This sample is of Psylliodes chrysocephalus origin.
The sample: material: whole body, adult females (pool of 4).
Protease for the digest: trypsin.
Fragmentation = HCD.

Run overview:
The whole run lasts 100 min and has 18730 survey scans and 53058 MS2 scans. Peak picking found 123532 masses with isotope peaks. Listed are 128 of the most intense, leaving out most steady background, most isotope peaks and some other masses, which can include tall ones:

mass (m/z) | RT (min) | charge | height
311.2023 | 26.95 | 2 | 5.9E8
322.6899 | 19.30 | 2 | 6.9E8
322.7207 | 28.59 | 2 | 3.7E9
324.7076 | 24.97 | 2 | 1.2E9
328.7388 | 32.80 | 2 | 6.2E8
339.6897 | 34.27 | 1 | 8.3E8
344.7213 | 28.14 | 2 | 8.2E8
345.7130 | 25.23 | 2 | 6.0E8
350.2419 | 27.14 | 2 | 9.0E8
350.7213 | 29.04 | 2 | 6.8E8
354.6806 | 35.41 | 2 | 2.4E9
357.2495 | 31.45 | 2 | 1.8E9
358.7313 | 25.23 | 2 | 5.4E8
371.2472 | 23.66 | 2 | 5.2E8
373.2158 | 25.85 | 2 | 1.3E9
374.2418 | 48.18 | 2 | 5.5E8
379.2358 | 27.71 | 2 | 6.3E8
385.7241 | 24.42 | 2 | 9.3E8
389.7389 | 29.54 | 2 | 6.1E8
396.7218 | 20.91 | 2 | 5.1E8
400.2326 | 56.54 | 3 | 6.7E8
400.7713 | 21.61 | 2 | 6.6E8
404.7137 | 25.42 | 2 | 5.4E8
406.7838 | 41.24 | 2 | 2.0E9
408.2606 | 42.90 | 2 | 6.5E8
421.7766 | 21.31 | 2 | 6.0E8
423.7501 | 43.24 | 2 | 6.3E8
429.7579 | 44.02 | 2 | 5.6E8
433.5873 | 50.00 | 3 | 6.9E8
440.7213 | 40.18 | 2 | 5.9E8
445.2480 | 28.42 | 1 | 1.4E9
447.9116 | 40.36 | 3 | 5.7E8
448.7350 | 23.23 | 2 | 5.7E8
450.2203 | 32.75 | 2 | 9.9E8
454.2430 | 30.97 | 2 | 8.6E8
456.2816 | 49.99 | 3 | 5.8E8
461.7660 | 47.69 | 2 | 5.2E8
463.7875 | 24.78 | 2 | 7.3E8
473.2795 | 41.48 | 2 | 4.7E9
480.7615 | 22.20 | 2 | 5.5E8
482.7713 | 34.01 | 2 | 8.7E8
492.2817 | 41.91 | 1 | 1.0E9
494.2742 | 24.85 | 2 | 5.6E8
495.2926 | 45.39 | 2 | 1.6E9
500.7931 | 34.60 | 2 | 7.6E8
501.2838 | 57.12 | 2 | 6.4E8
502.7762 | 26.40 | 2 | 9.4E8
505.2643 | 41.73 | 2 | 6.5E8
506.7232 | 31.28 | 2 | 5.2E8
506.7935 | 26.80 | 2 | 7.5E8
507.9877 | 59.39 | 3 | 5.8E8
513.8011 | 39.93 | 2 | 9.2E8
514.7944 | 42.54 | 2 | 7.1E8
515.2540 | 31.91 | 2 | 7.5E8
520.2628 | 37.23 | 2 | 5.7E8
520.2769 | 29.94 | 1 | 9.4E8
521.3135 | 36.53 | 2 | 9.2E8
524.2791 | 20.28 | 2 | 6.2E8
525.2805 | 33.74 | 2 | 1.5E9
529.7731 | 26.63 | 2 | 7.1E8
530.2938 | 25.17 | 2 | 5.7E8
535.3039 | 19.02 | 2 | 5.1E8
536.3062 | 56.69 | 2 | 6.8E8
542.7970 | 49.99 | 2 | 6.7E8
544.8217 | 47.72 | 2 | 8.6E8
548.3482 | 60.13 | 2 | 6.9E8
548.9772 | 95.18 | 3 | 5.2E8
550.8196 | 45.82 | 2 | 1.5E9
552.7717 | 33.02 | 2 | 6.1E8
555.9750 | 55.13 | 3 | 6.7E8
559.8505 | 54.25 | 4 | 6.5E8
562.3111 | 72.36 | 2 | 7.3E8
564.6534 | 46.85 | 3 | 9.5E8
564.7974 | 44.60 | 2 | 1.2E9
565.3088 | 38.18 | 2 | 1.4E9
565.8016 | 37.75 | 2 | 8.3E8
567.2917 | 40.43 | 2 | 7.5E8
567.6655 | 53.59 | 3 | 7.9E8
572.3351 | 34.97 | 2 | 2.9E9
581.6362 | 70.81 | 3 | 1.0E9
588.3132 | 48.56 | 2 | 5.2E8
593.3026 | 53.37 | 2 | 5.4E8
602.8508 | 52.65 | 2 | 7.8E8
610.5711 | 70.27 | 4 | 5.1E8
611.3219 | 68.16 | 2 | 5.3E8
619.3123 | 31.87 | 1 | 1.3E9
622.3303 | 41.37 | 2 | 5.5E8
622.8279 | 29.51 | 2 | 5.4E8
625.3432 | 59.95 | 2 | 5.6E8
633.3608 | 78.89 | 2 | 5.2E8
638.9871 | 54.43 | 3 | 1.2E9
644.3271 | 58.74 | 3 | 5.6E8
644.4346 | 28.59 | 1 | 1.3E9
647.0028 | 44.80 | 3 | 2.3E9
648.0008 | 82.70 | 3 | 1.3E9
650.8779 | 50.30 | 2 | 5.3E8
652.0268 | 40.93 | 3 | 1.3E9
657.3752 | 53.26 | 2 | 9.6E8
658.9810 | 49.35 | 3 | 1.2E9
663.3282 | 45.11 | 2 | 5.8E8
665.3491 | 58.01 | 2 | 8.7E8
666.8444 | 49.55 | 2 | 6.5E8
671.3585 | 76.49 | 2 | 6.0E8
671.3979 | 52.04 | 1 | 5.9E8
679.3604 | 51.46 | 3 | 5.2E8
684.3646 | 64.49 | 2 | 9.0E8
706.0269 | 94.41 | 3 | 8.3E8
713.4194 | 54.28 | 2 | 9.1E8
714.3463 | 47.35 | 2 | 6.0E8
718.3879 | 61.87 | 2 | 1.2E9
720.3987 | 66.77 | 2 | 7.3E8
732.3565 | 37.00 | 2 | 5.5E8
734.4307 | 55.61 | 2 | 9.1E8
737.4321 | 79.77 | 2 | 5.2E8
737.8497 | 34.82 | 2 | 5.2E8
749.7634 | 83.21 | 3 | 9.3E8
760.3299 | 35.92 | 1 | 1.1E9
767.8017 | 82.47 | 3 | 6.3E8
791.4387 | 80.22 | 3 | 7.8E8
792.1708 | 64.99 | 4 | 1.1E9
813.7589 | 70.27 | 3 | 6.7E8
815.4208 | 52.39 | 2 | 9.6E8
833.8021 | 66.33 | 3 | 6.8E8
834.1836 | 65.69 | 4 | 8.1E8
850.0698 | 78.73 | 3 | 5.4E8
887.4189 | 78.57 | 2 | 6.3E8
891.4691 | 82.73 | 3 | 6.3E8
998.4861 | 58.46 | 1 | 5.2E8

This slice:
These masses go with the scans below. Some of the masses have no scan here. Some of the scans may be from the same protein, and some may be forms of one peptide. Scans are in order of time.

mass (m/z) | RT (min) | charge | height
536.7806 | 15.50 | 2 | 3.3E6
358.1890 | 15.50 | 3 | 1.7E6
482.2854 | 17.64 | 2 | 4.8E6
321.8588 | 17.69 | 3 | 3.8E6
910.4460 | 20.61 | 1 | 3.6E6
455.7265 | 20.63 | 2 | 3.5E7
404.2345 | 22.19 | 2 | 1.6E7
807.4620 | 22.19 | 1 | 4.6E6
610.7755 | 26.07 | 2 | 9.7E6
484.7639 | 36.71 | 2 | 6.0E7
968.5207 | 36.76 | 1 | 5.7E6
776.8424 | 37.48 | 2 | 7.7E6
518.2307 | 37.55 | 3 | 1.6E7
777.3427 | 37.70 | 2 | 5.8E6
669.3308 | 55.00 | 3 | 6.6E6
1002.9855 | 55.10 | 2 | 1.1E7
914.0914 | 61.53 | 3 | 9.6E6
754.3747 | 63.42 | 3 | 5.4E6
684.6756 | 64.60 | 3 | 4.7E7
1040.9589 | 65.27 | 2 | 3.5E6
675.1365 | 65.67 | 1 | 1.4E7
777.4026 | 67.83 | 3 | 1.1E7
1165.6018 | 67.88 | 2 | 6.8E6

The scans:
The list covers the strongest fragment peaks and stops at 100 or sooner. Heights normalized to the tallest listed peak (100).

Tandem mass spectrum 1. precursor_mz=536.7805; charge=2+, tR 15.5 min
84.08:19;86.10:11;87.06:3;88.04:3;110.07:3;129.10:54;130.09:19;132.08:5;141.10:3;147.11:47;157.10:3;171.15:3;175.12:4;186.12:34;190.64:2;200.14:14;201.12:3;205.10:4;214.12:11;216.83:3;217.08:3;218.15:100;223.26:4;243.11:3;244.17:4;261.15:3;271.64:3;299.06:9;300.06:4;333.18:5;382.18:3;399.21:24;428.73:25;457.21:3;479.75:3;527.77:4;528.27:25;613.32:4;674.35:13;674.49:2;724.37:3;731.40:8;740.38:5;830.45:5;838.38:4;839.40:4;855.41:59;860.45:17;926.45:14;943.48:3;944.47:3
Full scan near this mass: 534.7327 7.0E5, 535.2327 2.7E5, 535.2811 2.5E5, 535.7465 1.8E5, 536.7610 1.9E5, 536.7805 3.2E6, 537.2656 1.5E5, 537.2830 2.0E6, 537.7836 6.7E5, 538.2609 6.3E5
Peak labels: 147.11 y1+; 218.15 y2+; 333.18 y3+; 674.35 y6+; 830.45 y7+; 479.75 y8++; 243.11 b2+; 399.21 b3+; 740.38 b6+; 855.41 b7+; 926.45 b8+; 129.10 y1-H2O+; 130.09 y1-NH3+; 200.14 y2-H2O+; 201.12 y2-NH3+; 382.18 b3-NH3+; 838.38 b7-NH3+; 87.06 a1+; 527.77 p-H2O++; 528.27 p-NH3++; 457.21 PPFD internal; 84.08 imm(K-NH3); 88.04 imm(D)
ID: NQRPPFDAK
Estimated confidence: 0.99

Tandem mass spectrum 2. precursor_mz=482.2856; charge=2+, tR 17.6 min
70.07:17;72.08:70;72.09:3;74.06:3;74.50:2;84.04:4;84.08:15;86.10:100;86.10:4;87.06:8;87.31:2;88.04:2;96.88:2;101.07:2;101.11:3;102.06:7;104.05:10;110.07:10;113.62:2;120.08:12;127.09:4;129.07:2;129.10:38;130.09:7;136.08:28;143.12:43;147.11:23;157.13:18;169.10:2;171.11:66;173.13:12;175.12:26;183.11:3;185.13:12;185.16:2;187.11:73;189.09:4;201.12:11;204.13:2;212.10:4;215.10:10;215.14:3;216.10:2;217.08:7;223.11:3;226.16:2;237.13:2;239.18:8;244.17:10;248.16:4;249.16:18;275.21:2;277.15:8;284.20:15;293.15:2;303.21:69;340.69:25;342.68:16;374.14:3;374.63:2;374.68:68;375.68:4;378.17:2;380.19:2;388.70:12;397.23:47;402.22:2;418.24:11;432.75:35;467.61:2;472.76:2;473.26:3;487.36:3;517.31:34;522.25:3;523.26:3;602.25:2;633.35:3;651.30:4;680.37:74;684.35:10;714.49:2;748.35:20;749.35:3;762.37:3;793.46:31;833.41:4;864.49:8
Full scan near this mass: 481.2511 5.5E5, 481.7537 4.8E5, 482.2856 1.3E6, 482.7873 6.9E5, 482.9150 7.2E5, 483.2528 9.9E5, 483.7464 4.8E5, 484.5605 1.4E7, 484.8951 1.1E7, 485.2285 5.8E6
Peak labels: 175.12 y1+; 303.21 y2+; 418.24 y3+; 517.31 y4+; 680.37 y5+; 340.69 y5++; 793.46 y6+; 397.23 y6++; 864.49 y7+; 432.75 y7++; 171.11 b2+; 284.20 b3+; 143.12 a2+; 157.13 AI-CO internal; 185.13 AI internal; 187.11 VD-CO internal; 215.10 VD internal; 249.16 IY-CO internal; 277.15 IY internal; 378.17 YVD internal; 72.08 imm(V); 84.08 imm(K-NH3); 86.10 imm(L/I); 88.04 imm(D); 101.11 imm(K); 136.08 imm(Y)
ID: VAIYVDKR
Estimated confidence: 0.99

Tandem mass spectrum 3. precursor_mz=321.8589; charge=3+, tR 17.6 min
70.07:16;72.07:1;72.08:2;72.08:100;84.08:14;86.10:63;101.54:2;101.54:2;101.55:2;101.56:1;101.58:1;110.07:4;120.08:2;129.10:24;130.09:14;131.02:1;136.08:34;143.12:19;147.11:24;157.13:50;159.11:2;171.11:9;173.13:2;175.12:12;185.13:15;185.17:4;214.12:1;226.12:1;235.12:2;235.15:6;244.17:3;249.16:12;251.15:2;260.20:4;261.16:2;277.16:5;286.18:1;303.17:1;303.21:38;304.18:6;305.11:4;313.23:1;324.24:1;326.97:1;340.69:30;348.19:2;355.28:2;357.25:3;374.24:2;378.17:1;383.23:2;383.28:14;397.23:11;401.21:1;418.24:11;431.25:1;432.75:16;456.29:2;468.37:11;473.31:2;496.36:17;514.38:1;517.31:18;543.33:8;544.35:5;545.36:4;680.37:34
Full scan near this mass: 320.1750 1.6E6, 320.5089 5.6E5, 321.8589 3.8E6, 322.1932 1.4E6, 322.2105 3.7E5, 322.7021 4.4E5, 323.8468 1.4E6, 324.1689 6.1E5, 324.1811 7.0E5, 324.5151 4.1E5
The same neutral mass as scan 2, in a different charge state and at about the same time. The peaks in common include scan 2's y1+, y2+, y3+, y4+, y5+, y5++, y6++ and y7++.
Peak labels: 175.12 y1+; 303.21 y2+; 418.24 y3+; 517.31 y4+; 680.37 y5+; 340.69 y5++; 397.23 y6++; 432.75 y7++; 171.11 b2+; 401.21 y3-NH3+; 143.12 a2+; 157.13 AI-CO internal; 185.13 AI internal; 249.16 IY-CO internal; 277.16 IY internal; 348.19 AIY internal; 378.17 YVD internal; 72.08 imm(V); 84.08 imm(K-NH3); 86.10 imm(L/I); 136.08 imm(Y)
ID: VAIYVDKR
Estimated confidence: 0.99

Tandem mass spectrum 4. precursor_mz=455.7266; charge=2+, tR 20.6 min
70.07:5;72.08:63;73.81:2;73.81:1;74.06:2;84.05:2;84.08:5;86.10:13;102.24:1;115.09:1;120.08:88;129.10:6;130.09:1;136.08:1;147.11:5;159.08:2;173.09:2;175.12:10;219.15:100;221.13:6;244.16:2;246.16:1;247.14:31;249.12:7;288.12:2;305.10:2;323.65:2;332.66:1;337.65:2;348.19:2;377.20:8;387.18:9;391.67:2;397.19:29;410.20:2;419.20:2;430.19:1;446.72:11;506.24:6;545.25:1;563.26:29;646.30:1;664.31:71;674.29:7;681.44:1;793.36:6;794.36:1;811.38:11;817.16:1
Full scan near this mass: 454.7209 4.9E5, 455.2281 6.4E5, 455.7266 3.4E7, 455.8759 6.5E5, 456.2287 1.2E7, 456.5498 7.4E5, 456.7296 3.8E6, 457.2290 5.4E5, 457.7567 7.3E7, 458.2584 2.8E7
Peak labels: 175.12 y1+; 246.16 y2+; 377.20 y3+; 506.24 y4+; 563.26 y5+; 664.31 y6+; 332.66 y6++; 811.38 y7+; 247.14 b2+; 348.19 b3+; 545.25 y5-H2O+; 646.30 y6-H2O+; 323.65 y6-H2O++; 793.36 y7-H2O+; 794.36 y7-NH3+; 397.19 y7-H2O++; 219.15 a2+; 446.72 p-H2O++; 159.08 TG internal; 221.13 FT-CO internal; 249.12 FT internal; 288.12 TGE internal; 72.08 imm(V); 74.06 imm(T); 84.05 imm(E-H2O); 120.08 imm(F)
ID: VFTGEMAR
Estimated confidence: 0.99

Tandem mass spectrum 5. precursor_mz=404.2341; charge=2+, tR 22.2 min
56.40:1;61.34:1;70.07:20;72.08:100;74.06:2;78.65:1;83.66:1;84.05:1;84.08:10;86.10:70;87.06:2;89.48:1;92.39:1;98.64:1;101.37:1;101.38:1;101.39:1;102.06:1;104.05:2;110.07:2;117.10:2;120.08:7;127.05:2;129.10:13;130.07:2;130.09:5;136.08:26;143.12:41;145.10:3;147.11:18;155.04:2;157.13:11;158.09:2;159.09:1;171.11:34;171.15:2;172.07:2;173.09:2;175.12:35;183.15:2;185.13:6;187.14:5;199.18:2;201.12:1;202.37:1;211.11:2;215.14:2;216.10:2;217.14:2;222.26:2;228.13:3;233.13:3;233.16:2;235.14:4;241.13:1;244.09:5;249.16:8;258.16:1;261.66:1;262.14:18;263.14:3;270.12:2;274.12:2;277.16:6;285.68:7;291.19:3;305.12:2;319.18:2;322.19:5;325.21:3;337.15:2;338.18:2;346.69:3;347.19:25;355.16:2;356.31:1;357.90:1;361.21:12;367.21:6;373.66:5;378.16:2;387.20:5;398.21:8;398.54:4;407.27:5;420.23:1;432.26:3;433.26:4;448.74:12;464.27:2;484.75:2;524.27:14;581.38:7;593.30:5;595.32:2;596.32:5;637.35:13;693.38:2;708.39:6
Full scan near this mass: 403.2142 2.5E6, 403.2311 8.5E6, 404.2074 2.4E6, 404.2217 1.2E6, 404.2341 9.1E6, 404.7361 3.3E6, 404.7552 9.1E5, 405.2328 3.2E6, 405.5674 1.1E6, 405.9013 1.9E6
Relative to scan 3, this peptide measures about 156.10 Da lighter. Recurring here: scan 3's b2+. Moved by the same mass, divided by the ion's charge: that scan's y2+ to 147.11 (y1+ here), y3+ to 262.14 (y2+ here), y4+ to 361.21 (y3+ here), y5+ to 524.27 (y4+ here), y6++ to 319.18 (y5++ here).
Peak labels: 147.11 y1+; 262.14 y2+; 361.21 y3+; 524.27 y4+; 637.35 y5+; 319.18 y5++; 708.39 y6+; 171.11 b2+; 129.10 y1-H2O+; 130.09 y1-NH3+; 143.12 a2+; 157.13 AI-CO internal; 185.13 AI internal; 235.14 YV-CO internal; 249.16 IY-CO internal; 263.14 YV internal; 277.16 IY internal; 378.16 YVD internal; 72.08 imm(V); 84.08 imm(K-NH3); 86.10 imm(L/I); 136.08 imm(Y)
ID: VAIYVDK
Estimated confidence: 0.99

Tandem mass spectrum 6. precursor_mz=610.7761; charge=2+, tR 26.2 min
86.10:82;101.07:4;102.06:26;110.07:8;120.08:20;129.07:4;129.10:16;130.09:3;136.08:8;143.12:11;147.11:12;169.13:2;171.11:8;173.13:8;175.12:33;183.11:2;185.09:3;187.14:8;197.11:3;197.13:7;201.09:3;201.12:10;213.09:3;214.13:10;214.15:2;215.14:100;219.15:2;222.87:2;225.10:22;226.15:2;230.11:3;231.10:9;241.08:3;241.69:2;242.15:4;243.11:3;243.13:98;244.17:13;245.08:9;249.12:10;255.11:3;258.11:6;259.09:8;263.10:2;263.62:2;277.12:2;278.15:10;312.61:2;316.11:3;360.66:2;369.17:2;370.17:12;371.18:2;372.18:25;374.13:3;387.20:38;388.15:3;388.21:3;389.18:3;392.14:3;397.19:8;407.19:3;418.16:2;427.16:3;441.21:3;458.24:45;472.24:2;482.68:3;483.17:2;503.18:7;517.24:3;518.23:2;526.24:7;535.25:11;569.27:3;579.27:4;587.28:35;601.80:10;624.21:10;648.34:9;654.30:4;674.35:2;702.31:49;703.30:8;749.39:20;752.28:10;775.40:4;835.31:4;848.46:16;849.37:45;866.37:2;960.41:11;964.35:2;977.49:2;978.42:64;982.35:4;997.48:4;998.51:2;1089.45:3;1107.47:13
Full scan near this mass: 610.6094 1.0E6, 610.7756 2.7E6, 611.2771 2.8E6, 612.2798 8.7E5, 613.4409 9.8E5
Peak labels: 175.12 y1+; 387.20 y3+; 458.24 y4+; 587.28 y5+; 702.31 y6+; 849.37 y7+; 978.42 y8+; 1107.47 y9+; 243.13 b2+; 372.18 b3+; 370.17 y3-NH3+; 441.21 y4-NH3+; 569.27 y5-H2O+; 960.41 y8-H2O+; 1089.45 y9-H2O+; 215.14 a2+; 185.09 PD-CO internal; 201.09 EA internal; 213.09 PD internal; 231.10 EE-CO internal; 241.08 EE-H2O internal; 245.08 DE internal; 249.12 EF-CO internal; 259.09 EE internal; 263.10 FD internal; 277.12 EF internal; 316.11 DEA internal; 374.13 EFD-H2O internal; 392.14 EFD internal; 86.10 imm(L/I); 102.06 imm(E); 120.08 imm(F)
ID: LEEFDEAPDR
Estimated confidence: 0.99

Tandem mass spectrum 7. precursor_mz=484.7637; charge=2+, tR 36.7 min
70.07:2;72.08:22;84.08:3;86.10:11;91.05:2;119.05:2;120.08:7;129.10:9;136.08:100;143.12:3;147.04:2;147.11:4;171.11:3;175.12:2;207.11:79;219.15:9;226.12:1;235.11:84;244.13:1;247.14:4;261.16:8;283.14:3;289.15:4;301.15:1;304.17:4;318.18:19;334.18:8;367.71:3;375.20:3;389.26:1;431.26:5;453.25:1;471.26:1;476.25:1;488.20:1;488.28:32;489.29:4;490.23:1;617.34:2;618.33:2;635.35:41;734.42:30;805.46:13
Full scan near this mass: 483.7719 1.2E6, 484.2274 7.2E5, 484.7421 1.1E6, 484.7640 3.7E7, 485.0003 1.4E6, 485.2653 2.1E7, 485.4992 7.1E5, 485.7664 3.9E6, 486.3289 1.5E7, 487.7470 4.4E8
Peak labels: 147.11 y1+; 261.16 y2+; 318.18 y3+; 431.26 y4+; 488.28 y5+; 635.35 y6+; 734.42 y7+; 367.71 y7++; 805.46 y8+; 235.11 b2+; 334.18 b3+; 129.10 y1-H2O+; 244.13 y2-NH3+; 301.15 y3-NH3+; 471.26 y5-NH3+; 618.33 y6-NH3+; 207.11 a2+; 476.25 p-NH3++; 143.12 AV-CO internal; 171.11 AV internal; 219.15 VF-CO internal; 247.14 VF internal; 304.17 VFG internal; 375.20 AVFG internal; 72.08 imm(V); 84.08 imm(K-NH3); 86.10 imm(L/I); 120.08 imm(F); 136.08 imm(Y)
ID: YAVFGLGNK
Estimated confidence: 0.99

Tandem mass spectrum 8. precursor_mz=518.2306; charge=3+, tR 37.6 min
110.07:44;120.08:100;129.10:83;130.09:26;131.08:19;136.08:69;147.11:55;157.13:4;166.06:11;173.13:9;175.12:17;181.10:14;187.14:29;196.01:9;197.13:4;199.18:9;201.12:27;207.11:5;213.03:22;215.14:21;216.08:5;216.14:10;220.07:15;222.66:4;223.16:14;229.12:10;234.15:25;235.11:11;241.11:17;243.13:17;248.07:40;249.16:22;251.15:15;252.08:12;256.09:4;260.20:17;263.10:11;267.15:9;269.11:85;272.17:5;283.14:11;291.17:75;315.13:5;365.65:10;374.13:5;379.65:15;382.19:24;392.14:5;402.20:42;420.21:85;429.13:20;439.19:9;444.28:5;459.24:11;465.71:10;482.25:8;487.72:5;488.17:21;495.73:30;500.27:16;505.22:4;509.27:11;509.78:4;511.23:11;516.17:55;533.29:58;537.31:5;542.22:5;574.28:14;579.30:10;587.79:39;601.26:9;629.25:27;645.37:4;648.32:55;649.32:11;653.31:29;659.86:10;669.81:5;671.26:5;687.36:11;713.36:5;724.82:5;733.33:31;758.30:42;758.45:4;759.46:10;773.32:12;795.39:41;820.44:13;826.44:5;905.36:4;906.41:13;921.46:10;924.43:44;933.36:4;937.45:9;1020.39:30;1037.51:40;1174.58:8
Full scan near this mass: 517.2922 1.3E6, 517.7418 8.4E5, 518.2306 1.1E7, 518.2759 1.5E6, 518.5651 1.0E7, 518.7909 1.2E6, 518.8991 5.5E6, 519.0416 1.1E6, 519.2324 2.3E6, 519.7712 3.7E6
Peak labels: 147.11 y1+; 234.15 y2+; 291.17 y3+; 420.21 y4+; 533.29 y5+; 267.15 y5++; 648.32 y6+; 795.39 y7+; 924.43 y8+; 1037.51 y9+; 1174.58 y10+; 587.79 y10++; 653.31 y11++; 733.33 y12++; 248.07 b2+; 516.17 b4+; 629.25 b5+; 315.13 b5++; 758.30 b6+; 379.65 b6++; 905.36 b7+; 1020.39 b8+; 129.10 y1-H2O+; 130.09 y1-NH3+; 216.14 y2-H2O+; 402.20 y4-H2O+; 906.41 y8-H2O+; 724.82 y12-NH3++; 220.07 a2+; 488.17 a4+; 201.12 DI-CO internal; 215.14 IE-CO internal; 223.16 HI-CO internal; 229.12 DI internal; 235.11 FD-CO internal; 241.11 MH-CO internal; 243.13 IE internal; 251.15 HI internal; 263.10 FD internal; 269.11 MH internal; 374.13 EFD-H2O internal; 382.19 MHI internal; 392.14 EFD internal; 429.13 C(cam)MH internal; 542.22 C(cam)MHI internal; 110.07 imm(H); 120.08 imm(F)
ID: SC(cam)MHIEFDIEGSK
Estimated confidence: 0.99

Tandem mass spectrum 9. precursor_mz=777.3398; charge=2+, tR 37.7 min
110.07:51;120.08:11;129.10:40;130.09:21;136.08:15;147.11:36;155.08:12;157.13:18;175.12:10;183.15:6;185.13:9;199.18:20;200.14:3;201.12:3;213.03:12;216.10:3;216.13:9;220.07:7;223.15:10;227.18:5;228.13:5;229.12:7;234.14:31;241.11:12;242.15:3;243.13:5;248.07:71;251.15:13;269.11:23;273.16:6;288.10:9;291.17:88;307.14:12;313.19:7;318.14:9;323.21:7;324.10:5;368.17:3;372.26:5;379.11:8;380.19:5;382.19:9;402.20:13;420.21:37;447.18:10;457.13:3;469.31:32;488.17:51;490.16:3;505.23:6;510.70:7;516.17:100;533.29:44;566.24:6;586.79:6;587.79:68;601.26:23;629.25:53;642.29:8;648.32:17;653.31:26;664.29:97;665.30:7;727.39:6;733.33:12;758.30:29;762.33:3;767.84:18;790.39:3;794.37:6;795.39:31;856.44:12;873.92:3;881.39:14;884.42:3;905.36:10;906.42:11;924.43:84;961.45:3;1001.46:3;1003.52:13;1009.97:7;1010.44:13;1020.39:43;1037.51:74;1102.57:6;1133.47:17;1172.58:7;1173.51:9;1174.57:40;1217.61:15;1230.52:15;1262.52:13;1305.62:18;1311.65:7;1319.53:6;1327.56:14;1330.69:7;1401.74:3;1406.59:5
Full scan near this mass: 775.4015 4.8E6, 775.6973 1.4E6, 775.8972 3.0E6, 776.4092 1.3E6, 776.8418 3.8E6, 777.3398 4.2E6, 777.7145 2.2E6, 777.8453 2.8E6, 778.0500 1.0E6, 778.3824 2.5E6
Peak labels: 147.11 y1+; 234.14 y2+; 291.17 y3+; 420.21 y4+; 533.29 y5+; 648.32 y6+; 795.39 y7+; 924.43 y8+; 1037.51 y9+; 1174.57 y10+; 587.79 y10++; 1305.62 y11+; 653.31 y11++; 733.33 y12++; 248.07 b2+; 379.11 b3+; 516.17 b4+; 629.25 b5+; 758.30 b6+; 905.36 b7+; 1020.39 b8+; 510.70 b8++; 1133.47 b9+; 1262.52 b10+; 1319.53 b11+; 1406.59 b12+; 129.10 y1-H2O+; 130.09 y1-NH3+; 216.13 y2-H2O+; 273.16 y3-H2O+; 402.20 y4-H2O+; 906.42 y8-H2O+; 220.07 a2+; 488.17 a4+; 601.26 a5+; 767.84 p-H2O++; 201.12 DI-CO internal; 223.15 HI-CO internal; 229.12 DI internal; 241.11 MH-CO internal; 243.13 IE internal; 251.15 HI internal; 269.11 MH internal; 380.19 HIE internal; 382.19 MHI internal; 505.23 IEFD internal; 110.07 imm(H); 120.08 imm(F)
ID: SC(cam)MHIEFDIEGSK as its M+1 isotope
Estimated confidence: 0.99

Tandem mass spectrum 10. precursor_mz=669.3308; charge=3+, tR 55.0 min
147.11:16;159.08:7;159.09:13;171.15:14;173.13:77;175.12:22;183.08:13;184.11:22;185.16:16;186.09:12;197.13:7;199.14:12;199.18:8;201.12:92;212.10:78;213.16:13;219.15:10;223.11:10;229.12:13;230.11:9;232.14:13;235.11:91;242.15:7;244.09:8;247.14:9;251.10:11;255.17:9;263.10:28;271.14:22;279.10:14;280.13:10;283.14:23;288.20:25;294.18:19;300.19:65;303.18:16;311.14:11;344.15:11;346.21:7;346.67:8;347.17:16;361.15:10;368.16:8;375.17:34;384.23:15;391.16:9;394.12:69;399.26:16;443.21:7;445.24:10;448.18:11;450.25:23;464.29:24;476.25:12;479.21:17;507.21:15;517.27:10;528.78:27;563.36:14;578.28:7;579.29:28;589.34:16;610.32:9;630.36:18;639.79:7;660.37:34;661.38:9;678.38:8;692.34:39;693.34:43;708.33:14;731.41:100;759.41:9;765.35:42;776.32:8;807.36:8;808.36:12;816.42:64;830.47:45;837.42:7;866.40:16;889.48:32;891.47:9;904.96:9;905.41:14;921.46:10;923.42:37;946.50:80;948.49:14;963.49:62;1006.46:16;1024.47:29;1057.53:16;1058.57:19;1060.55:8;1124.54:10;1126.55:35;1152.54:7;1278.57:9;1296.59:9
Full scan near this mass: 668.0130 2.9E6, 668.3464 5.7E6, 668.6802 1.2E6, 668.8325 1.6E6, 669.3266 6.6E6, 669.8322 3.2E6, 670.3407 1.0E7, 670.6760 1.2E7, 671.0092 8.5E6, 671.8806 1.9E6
Peak labels: 175.12 y1+; 232.14 y2+; 303.18 y3+; 450.25 y4+; 579.29 y5+; 708.33 y6+; 765.35 y7+; 866.40 y8+; 923.42 y9+; 1024.47 y10+; 1296.59 y13+; 201.12 b2+; 300.19 b3+; 399.26 b4+; 905.41 y9-H2O+; 1006.46 y10-H2O+; 1278.57 y13-H2O+; 639.79 y13-H2O++; 963.49 b9-H2O+; 173.13 a2+; 346.21 VVF internal; 368.16 FYG internal
ID: SLVVFYGSQTGTGEEFAGR as its M+1 isotope
Estimated confidence: 0.99

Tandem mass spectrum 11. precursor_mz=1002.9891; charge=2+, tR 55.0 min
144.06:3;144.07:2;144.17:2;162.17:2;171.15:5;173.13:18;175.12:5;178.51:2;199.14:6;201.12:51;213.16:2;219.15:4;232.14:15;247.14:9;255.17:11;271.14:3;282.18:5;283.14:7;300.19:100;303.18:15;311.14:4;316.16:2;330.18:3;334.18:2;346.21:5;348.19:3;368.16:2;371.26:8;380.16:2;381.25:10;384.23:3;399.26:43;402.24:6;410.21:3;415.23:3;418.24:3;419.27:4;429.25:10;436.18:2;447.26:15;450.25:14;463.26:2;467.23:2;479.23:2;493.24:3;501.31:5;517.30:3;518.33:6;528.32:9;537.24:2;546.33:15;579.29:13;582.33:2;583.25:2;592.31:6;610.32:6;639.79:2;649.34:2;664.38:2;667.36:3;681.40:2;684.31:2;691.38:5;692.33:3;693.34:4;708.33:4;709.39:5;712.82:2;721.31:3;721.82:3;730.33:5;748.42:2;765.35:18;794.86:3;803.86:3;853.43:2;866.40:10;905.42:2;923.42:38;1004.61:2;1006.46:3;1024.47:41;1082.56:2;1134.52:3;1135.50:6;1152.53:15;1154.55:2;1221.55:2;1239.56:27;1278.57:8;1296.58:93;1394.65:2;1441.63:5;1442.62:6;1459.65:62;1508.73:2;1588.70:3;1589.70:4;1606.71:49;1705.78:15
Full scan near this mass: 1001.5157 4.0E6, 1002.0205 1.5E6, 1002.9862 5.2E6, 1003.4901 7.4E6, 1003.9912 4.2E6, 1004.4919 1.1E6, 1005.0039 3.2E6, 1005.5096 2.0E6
Peak labels: 175.12 y1+; 232.14 y2+; 303.18 y3+; 450.25 y4+; 579.29 y5+; 708.33 y6+; 765.35 y7+; 866.40 y8+; 923.42 y9+; 1024.47 y10+; 1152.53 y11+; 1239.56 y12+; 1296.58 y13+; 1459.65 y14+; 730.33 y14++; 1606.71 y15+; 803.86 y15++; 1705.78 y16+; 201.12 b2+; 300.19 b3+; 399.26 b4+; 546.33 b5+; 709.39 b6+; 1082.56 b10+; 1006.46 y10-H2O+; 1134.52 y11-H2O+; 1135.50 y11-NH3+; 1221.55 y12-H2O+; 1278.57 y13-H2O+; 639.79 y13-H2O++; 1441.63 y14-H2O+; 1442.62 y14-NH3+; 1588.70 y15-H2O+; 794.86 y15-H2O++; 282.18 b3-H2O+; 381.25 b4-H2O+; 528.32 b5-H2O+; 691.38 b6-H2O+; 173.13 a2+; 371.26 a4+; 518.33 a5+; 681.40 a6+; 171.15 VV-CO internal; 199.14 VV internal; 213.16 LV internal; 219.15 VF-CO internal; 247.14 VF internal; 283.14 FY-CO internal; 311.14 FY internal; 346.21 VVF internal; 368.16 FYG internal; 410.21 VFY internal; 436.18 YGSQ internal; 467.23 VFYG internal; 1589.70 y15-H2O+ iso1
ID: SLVVFYGSQTGTGEEFAGR
Estimated confidence: 0.99

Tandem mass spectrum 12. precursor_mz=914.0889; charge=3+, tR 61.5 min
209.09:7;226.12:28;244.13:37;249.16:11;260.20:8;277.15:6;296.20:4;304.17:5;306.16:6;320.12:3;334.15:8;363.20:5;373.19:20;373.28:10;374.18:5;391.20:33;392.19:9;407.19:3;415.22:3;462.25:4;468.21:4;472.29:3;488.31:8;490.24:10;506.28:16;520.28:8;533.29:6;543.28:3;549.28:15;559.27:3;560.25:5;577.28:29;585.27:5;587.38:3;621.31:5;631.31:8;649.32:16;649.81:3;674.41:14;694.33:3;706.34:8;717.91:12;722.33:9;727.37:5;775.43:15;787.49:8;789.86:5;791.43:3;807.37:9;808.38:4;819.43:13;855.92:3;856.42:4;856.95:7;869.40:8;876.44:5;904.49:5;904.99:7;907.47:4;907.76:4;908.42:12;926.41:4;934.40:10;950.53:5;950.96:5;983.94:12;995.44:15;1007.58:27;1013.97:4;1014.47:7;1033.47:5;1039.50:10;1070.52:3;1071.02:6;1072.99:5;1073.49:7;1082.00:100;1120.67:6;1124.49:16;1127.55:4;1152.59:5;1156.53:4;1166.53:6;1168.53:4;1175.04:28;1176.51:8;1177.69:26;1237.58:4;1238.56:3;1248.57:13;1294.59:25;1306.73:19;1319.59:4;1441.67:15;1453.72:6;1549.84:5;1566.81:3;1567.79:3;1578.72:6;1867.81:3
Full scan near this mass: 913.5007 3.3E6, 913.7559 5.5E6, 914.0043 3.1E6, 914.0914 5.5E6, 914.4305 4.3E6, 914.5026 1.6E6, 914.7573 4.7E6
Peak labels: 306.16 y2+; 506.28 y4+; 807.37 y7+; 908.42 y8+; 995.44 y9+; 1124.49 y10+; 1237.58 y11+; 1294.59 y12+; 1441.67 y13+; 1578.72 y14+; 789.86 y14++; 1867.81 y16+; 934.40 y16++; 983.94 y17++; 1033.47 y18++; 1082.00 y19++; 1175.04 y20++; 1248.57 y21++; 244.13 b2+; 391.20 b3+; 577.28 b4+; 649.81 b10++; 1072.99 y19-H2O++; 1073.49 y19-NH3++; 1166.53 y20-NH3++; 226.12 b2-H2O+; 373.19 b3-H2O+; 559.27 b4-H2O+; 560.25 b4-NH3+; 363.20 a3+; 549.28 a4+; 296.20 PVV internal; 334.15 FW internal; 462.25 KFW internal; 585.27 PVVC(cam)E internal; 722.33 PVVC(cam)EH internal
ID: DKFWPVVC(cam)EHFGIESTGEDISMR as its M+1 isotope
Estimated confidence: 0.99

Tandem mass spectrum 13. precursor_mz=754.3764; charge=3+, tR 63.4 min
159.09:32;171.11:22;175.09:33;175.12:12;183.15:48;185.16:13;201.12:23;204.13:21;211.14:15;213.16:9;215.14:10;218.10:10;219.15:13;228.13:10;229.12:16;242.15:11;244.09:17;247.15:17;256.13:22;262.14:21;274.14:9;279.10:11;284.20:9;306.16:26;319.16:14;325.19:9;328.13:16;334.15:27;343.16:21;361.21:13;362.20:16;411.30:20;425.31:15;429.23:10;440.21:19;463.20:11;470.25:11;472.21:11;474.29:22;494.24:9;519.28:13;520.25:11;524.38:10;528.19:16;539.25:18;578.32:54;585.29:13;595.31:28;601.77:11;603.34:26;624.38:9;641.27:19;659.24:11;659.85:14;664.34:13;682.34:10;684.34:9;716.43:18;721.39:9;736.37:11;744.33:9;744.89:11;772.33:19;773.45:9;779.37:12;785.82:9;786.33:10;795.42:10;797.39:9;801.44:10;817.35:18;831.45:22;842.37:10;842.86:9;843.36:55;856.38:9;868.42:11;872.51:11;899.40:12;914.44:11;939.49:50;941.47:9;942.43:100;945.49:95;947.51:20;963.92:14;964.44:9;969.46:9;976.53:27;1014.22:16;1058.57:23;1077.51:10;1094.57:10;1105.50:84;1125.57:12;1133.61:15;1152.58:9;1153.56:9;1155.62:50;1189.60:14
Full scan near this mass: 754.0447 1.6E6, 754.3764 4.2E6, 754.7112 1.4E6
Peak labels: 262.14 y2+; 361.21 y3+; 474.29 y4+; 603.34 y5+; 831.45 y7+; 945.49 y8+; 1058.57 y9+; 1155.62 y10+; 578.32 y10++; 659.85 y11++; 801.44 y14++; 279.10 b2+; 659.24 b6+; 772.33 b7+; 843.36 b8+; 942.43 b9+; 1105.50 b10+; 601.77 b11++; 744.33 a7+; 914.44 a9+; 244.09 DAG internal; 284.20 LAV internal; 325.19 PIN internal; 343.16 IND internal; 440.21 PIND internal; 472.21 NDIE internal; 682.34 PINDIE internal
ID: YDAGDHLAVYPINDIELVDK as its M+1 isotope
Estimated confidence: 0.99

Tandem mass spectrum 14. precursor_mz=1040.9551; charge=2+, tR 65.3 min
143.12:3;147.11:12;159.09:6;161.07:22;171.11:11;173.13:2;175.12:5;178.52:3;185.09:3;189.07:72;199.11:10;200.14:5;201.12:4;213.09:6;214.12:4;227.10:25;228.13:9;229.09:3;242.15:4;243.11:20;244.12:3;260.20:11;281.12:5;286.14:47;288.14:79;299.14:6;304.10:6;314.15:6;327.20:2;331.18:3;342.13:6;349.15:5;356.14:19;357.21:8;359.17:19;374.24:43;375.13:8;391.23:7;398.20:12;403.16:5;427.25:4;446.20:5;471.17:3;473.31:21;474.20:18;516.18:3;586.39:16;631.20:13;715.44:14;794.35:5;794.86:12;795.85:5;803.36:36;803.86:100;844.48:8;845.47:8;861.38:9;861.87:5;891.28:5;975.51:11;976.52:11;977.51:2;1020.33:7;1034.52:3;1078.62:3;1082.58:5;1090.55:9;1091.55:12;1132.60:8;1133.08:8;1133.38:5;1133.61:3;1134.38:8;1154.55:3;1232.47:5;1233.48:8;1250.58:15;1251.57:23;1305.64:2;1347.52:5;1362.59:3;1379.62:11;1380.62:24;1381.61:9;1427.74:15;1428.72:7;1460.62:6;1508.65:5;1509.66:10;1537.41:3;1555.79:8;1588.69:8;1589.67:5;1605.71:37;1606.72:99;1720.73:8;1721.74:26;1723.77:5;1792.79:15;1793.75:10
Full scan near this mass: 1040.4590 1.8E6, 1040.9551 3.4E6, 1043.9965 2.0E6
Peak labels: 147.11 y1+; 260.20 y2+; 374.24 y3+; 473.31 y4+; 586.39 y5+; 715.44 y6+; 844.48 y7+; 975.51 y8+; 1090.55 y9+; 1250.58 y10+; 1379.62 y11+; 1508.65 y12+; 1605.71 y13+; 803.36 y13++; 1720.73 y14+; 189.07 b2+; 288.14 b3+; 359.17 b4+; 474.20 b5+; 357.21 y3-NH3+; 1362.59 y11-NH3+; 1588.69 y13-NH3+; 794.35 y13-H2O++; 794.86 y13-NH3++; 161.07 a2+; 331.18 a4+; 446.20 a5+; 286.14 VAD internal; 327.20 LVN internal; 342.13 DPE internal; 356.14 PEE internal; 471.17 DPEE internal; 516.18 PEEC(cam) internal; 631.20 PEEC(cam)D internal; 803.86 y13++ iso1; 976.52 y8+ iso1; 1091.55 y9+ iso1; 1380.62 y11+ iso1; 1509.66 y12+ iso1; 1606.72 y13+ iso1; 1721.74 y14+ iso1
ID: GMVADPEEC(cam)DMEELVNLK as its M+2 isotope
Estimated confidence: 0.99

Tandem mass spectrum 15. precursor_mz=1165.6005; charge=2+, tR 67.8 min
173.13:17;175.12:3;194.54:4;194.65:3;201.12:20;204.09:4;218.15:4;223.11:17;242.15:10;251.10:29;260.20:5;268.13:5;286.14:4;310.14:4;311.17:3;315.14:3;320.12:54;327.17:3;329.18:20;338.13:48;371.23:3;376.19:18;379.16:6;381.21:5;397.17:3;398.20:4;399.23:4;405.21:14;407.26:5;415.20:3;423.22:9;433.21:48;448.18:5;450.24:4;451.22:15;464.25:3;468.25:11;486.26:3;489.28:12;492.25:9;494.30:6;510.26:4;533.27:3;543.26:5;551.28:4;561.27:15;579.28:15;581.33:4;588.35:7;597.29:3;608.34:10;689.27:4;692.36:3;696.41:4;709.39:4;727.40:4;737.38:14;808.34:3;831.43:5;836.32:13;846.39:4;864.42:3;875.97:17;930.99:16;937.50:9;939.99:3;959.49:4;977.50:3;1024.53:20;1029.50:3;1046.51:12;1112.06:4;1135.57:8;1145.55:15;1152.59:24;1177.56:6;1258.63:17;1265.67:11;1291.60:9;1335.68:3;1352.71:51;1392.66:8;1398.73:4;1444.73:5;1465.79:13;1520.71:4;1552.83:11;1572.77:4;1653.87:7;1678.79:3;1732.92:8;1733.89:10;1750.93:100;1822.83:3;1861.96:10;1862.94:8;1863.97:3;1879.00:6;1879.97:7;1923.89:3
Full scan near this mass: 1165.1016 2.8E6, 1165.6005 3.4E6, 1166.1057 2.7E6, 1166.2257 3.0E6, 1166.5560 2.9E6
Peak labels: 260.20 y2+; 407.26 y3+; 494.30 y4+; 608.34 y5+; 737.38 y6+; 937.50 y8+; 1024.53 y9+; 1152.59 y10+; 1265.67 y11+; 1352.71 y12+; 1465.79 y13+; 1552.83 y14+; 1653.87 y15+; 1750.93 y16+; 875.97 y16++; 1879.00 y17+; 939.99 y17++; 251.10 b2+; 338.13 b3+; 451.22 b4+; 579.28 b5+; 864.42 b8+; 977.50 b9+; 1135.57 y10-NH3+; 1335.68 y12-NH3+; 1732.92 y16-H2O+; 1733.89 y16-NH3+; 1861.96 y17-NH3+; 930.99 y17-H2O++; 320.12 b3-H2O+; 433.21 b4-H2O+; 561.27 b5-H2O+; 846.39 b8-H2O+; 959.49 b9-H2O+; 1046.51 b10-H2O+; 223.11 a2+; 310.14 a3+; 423.22 a4+; 551.28 a5+; 173.13 SI-CO internal; 201.12 SI internal; 242.15 IQ internal; 268.13 PTS-H2O internal; 286.14 PTS internal; 311.17 SIQ-H2O internal; 327.17 QPT internal; 329.18 SIQ internal; 399.23 PTSI internal; 486.26 PTSIS internal; 492.25 YSIQ internal
ID: SYSIQPTSISIQSTVENSFIK as its M+1 isotope
Estimated confidence: 0.99

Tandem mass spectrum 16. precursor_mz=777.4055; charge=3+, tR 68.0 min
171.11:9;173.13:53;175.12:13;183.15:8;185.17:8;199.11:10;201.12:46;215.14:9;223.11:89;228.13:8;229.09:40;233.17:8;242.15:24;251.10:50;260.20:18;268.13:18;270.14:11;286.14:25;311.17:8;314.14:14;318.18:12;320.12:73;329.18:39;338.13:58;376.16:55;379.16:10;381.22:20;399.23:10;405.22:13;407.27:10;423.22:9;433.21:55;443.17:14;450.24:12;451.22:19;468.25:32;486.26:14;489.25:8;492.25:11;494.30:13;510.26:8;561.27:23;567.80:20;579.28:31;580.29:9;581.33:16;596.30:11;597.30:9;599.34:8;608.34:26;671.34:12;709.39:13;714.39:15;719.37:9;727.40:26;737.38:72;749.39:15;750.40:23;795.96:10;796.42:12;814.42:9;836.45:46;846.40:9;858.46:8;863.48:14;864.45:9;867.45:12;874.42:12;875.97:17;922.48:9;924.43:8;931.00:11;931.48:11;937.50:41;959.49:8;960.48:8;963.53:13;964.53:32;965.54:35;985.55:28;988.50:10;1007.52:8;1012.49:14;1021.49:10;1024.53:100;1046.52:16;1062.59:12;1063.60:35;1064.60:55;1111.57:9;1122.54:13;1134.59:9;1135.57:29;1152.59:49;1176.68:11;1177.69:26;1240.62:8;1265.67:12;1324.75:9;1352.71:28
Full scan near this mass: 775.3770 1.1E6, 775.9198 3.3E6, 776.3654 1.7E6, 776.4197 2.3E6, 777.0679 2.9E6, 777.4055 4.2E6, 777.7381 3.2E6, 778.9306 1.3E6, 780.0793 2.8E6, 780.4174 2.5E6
Peak labels: 260.20 y2+; 407.27 y3+; 494.30 y4+; 608.34 y5+; 737.38 y6+; 836.45 y7+; 937.50 y8+; 1024.53 y9+; 1152.59 y10+; 1265.67 y11+; 1352.71 y12+; 875.97 y16++; 251.10 b2+; 338.13 b3+; 451.22 b4+; 579.28 b5+; 719.37 y6-H2O+; 1134.59 y10-H2O+; 1135.57 y10-NH3+; 567.80 y10-H2O++; 867.45 y16-NH3++; 931.00 y17-H2O++; 931.48 y17-NH3++; 320.12 b3-H2O+; 433.21 b4-H2O+; 561.27 b5-H2O+; 846.40 b8-H2O+; 959.49 b9-H2O+; 1046.52 b10-H2O+; 223.11 a2+; 423.22 a4+; 171.11 PT-CO internal; 173.13 SI-CO internal; 199.11 PT internal; 201.12 SI internal; 242.15 IQ internal; 268.13 PTS-H2O internal; 286.14 PTS internal; 311.17 SIQ-H2O internal; 329.18 SIQ internal; 486.26 PTSIS internal; 492.25 YSIQ internal; 599.34 PTSISI internal
ID: SYSIQPTSISIQSTVENSFIK as its M+1 isotope
Estimated confidence: 0.99

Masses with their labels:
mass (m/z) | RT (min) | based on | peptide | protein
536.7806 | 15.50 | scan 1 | NQRPPFDAK | NADPH--cytochrome P450 reductase (A0A9P0CGC0)
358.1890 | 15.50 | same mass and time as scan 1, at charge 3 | NQRPPFDAK | NADPH--cytochrome P450 reductase (A0A9P0CGC0)
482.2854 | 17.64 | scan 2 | VAIYVDKR | NADPH--cytochrome P450 reductase (A0A9P0CGC0)
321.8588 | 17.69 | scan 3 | VAIYVDKR | NADPH--cytochrome P450 reductase (A0A9P0CGC0)
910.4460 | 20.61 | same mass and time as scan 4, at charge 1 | VFTGEMAR | NADPH--cytochrome P450 reductase (A0A9P0CGC0)
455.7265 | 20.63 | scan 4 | VFTGEMAR | NADPH--cytochrome P450 reductase (A0A9P0CGC0)
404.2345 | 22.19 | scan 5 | VAIYVDK | NADPH--cytochrome P450 reductase (A0A9P0CGC0)
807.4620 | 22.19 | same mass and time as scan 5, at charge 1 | VAIYVDK | NADPH--cytochrome P450 reductase (A0A9P0CGC0)
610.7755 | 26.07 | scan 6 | LEEFDEAPDR | NADPH--cytochrome P450 reductase (A0A9P0CGC0)
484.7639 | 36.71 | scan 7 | YAVFGLGNK | NADPH--cytochrome P450 reductase (A0A9P0CGC0)
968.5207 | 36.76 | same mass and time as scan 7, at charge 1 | YAVFGLGNK | NADPH--cytochrome P450 reductase (A0A9P0CGC0)
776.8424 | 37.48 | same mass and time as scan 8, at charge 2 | SC(cam)MHIEFDIEGSK | NADPH--cytochrome P450 reductase (A0A9P0CGC0)
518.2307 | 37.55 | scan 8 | SC(cam)MHIEFDIEGSK | NADPH--cytochrome P450 reductase (A0A9P0CGC0)
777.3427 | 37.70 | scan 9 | SC(cam)MHIEFDIEGSK as its M+1 isotope | NADPH--cytochrome P450 reductase (A0A9P0CGC0)
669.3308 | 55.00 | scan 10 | SLVVFYGSQTGTGEEFAGR as its M+1 isotope | NADPH--cytochrome P450 reductase (A0A9P0CGC0)
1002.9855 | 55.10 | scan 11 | SLVVFYGSQTGTGEEFAGR | NADPH--cytochrome P450 reductase (A0A9P0CGC0)
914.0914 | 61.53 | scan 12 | DKFWPVVC(cam)EHFGIESTGEDISMR as its M+1 isotope | NADPH--cytochrome P450 reductase (A0A9P0CGC0)
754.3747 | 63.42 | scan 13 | YDAGDHLAVYPINDIELVDK as its M+1 isotope | NADPH--cytochrome P450 reductase (A0A9P0CGC0)
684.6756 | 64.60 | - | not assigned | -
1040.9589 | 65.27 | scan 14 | GMVADPEEC(cam)DMEELVNLK as its M+2 isotope | NADPH--cytochrome P450 reductase (A0A9P0CGC0)
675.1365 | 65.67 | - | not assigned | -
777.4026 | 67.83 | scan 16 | SYSIQPTSISIQSTVENSFIK as its M+1 isotope | NADPH--cytochrome P450 reductase (A0A9P0CGC0)
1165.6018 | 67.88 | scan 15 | SYSIQPTSISIQSTVENSFIK as its M+1 isotope | NADPH--cytochrome P450 reductase (A0A9P0CGC0)

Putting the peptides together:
- Scans 1, 2, 3, 4, 5, 6, 7, 8, 9, 10, 11, 12, 13, 14, 15 and 16: 12 peptides of NADPH--cytochrome P450 reductase (PSYICH_LOCUS1634, A0A9P0CGC0). These scans cover residues 74-94, 102-120, 132-149, 191-199, 207-214, 244-266, 270-287, 293-301, 321-333 and 336-355 of its 698 residues.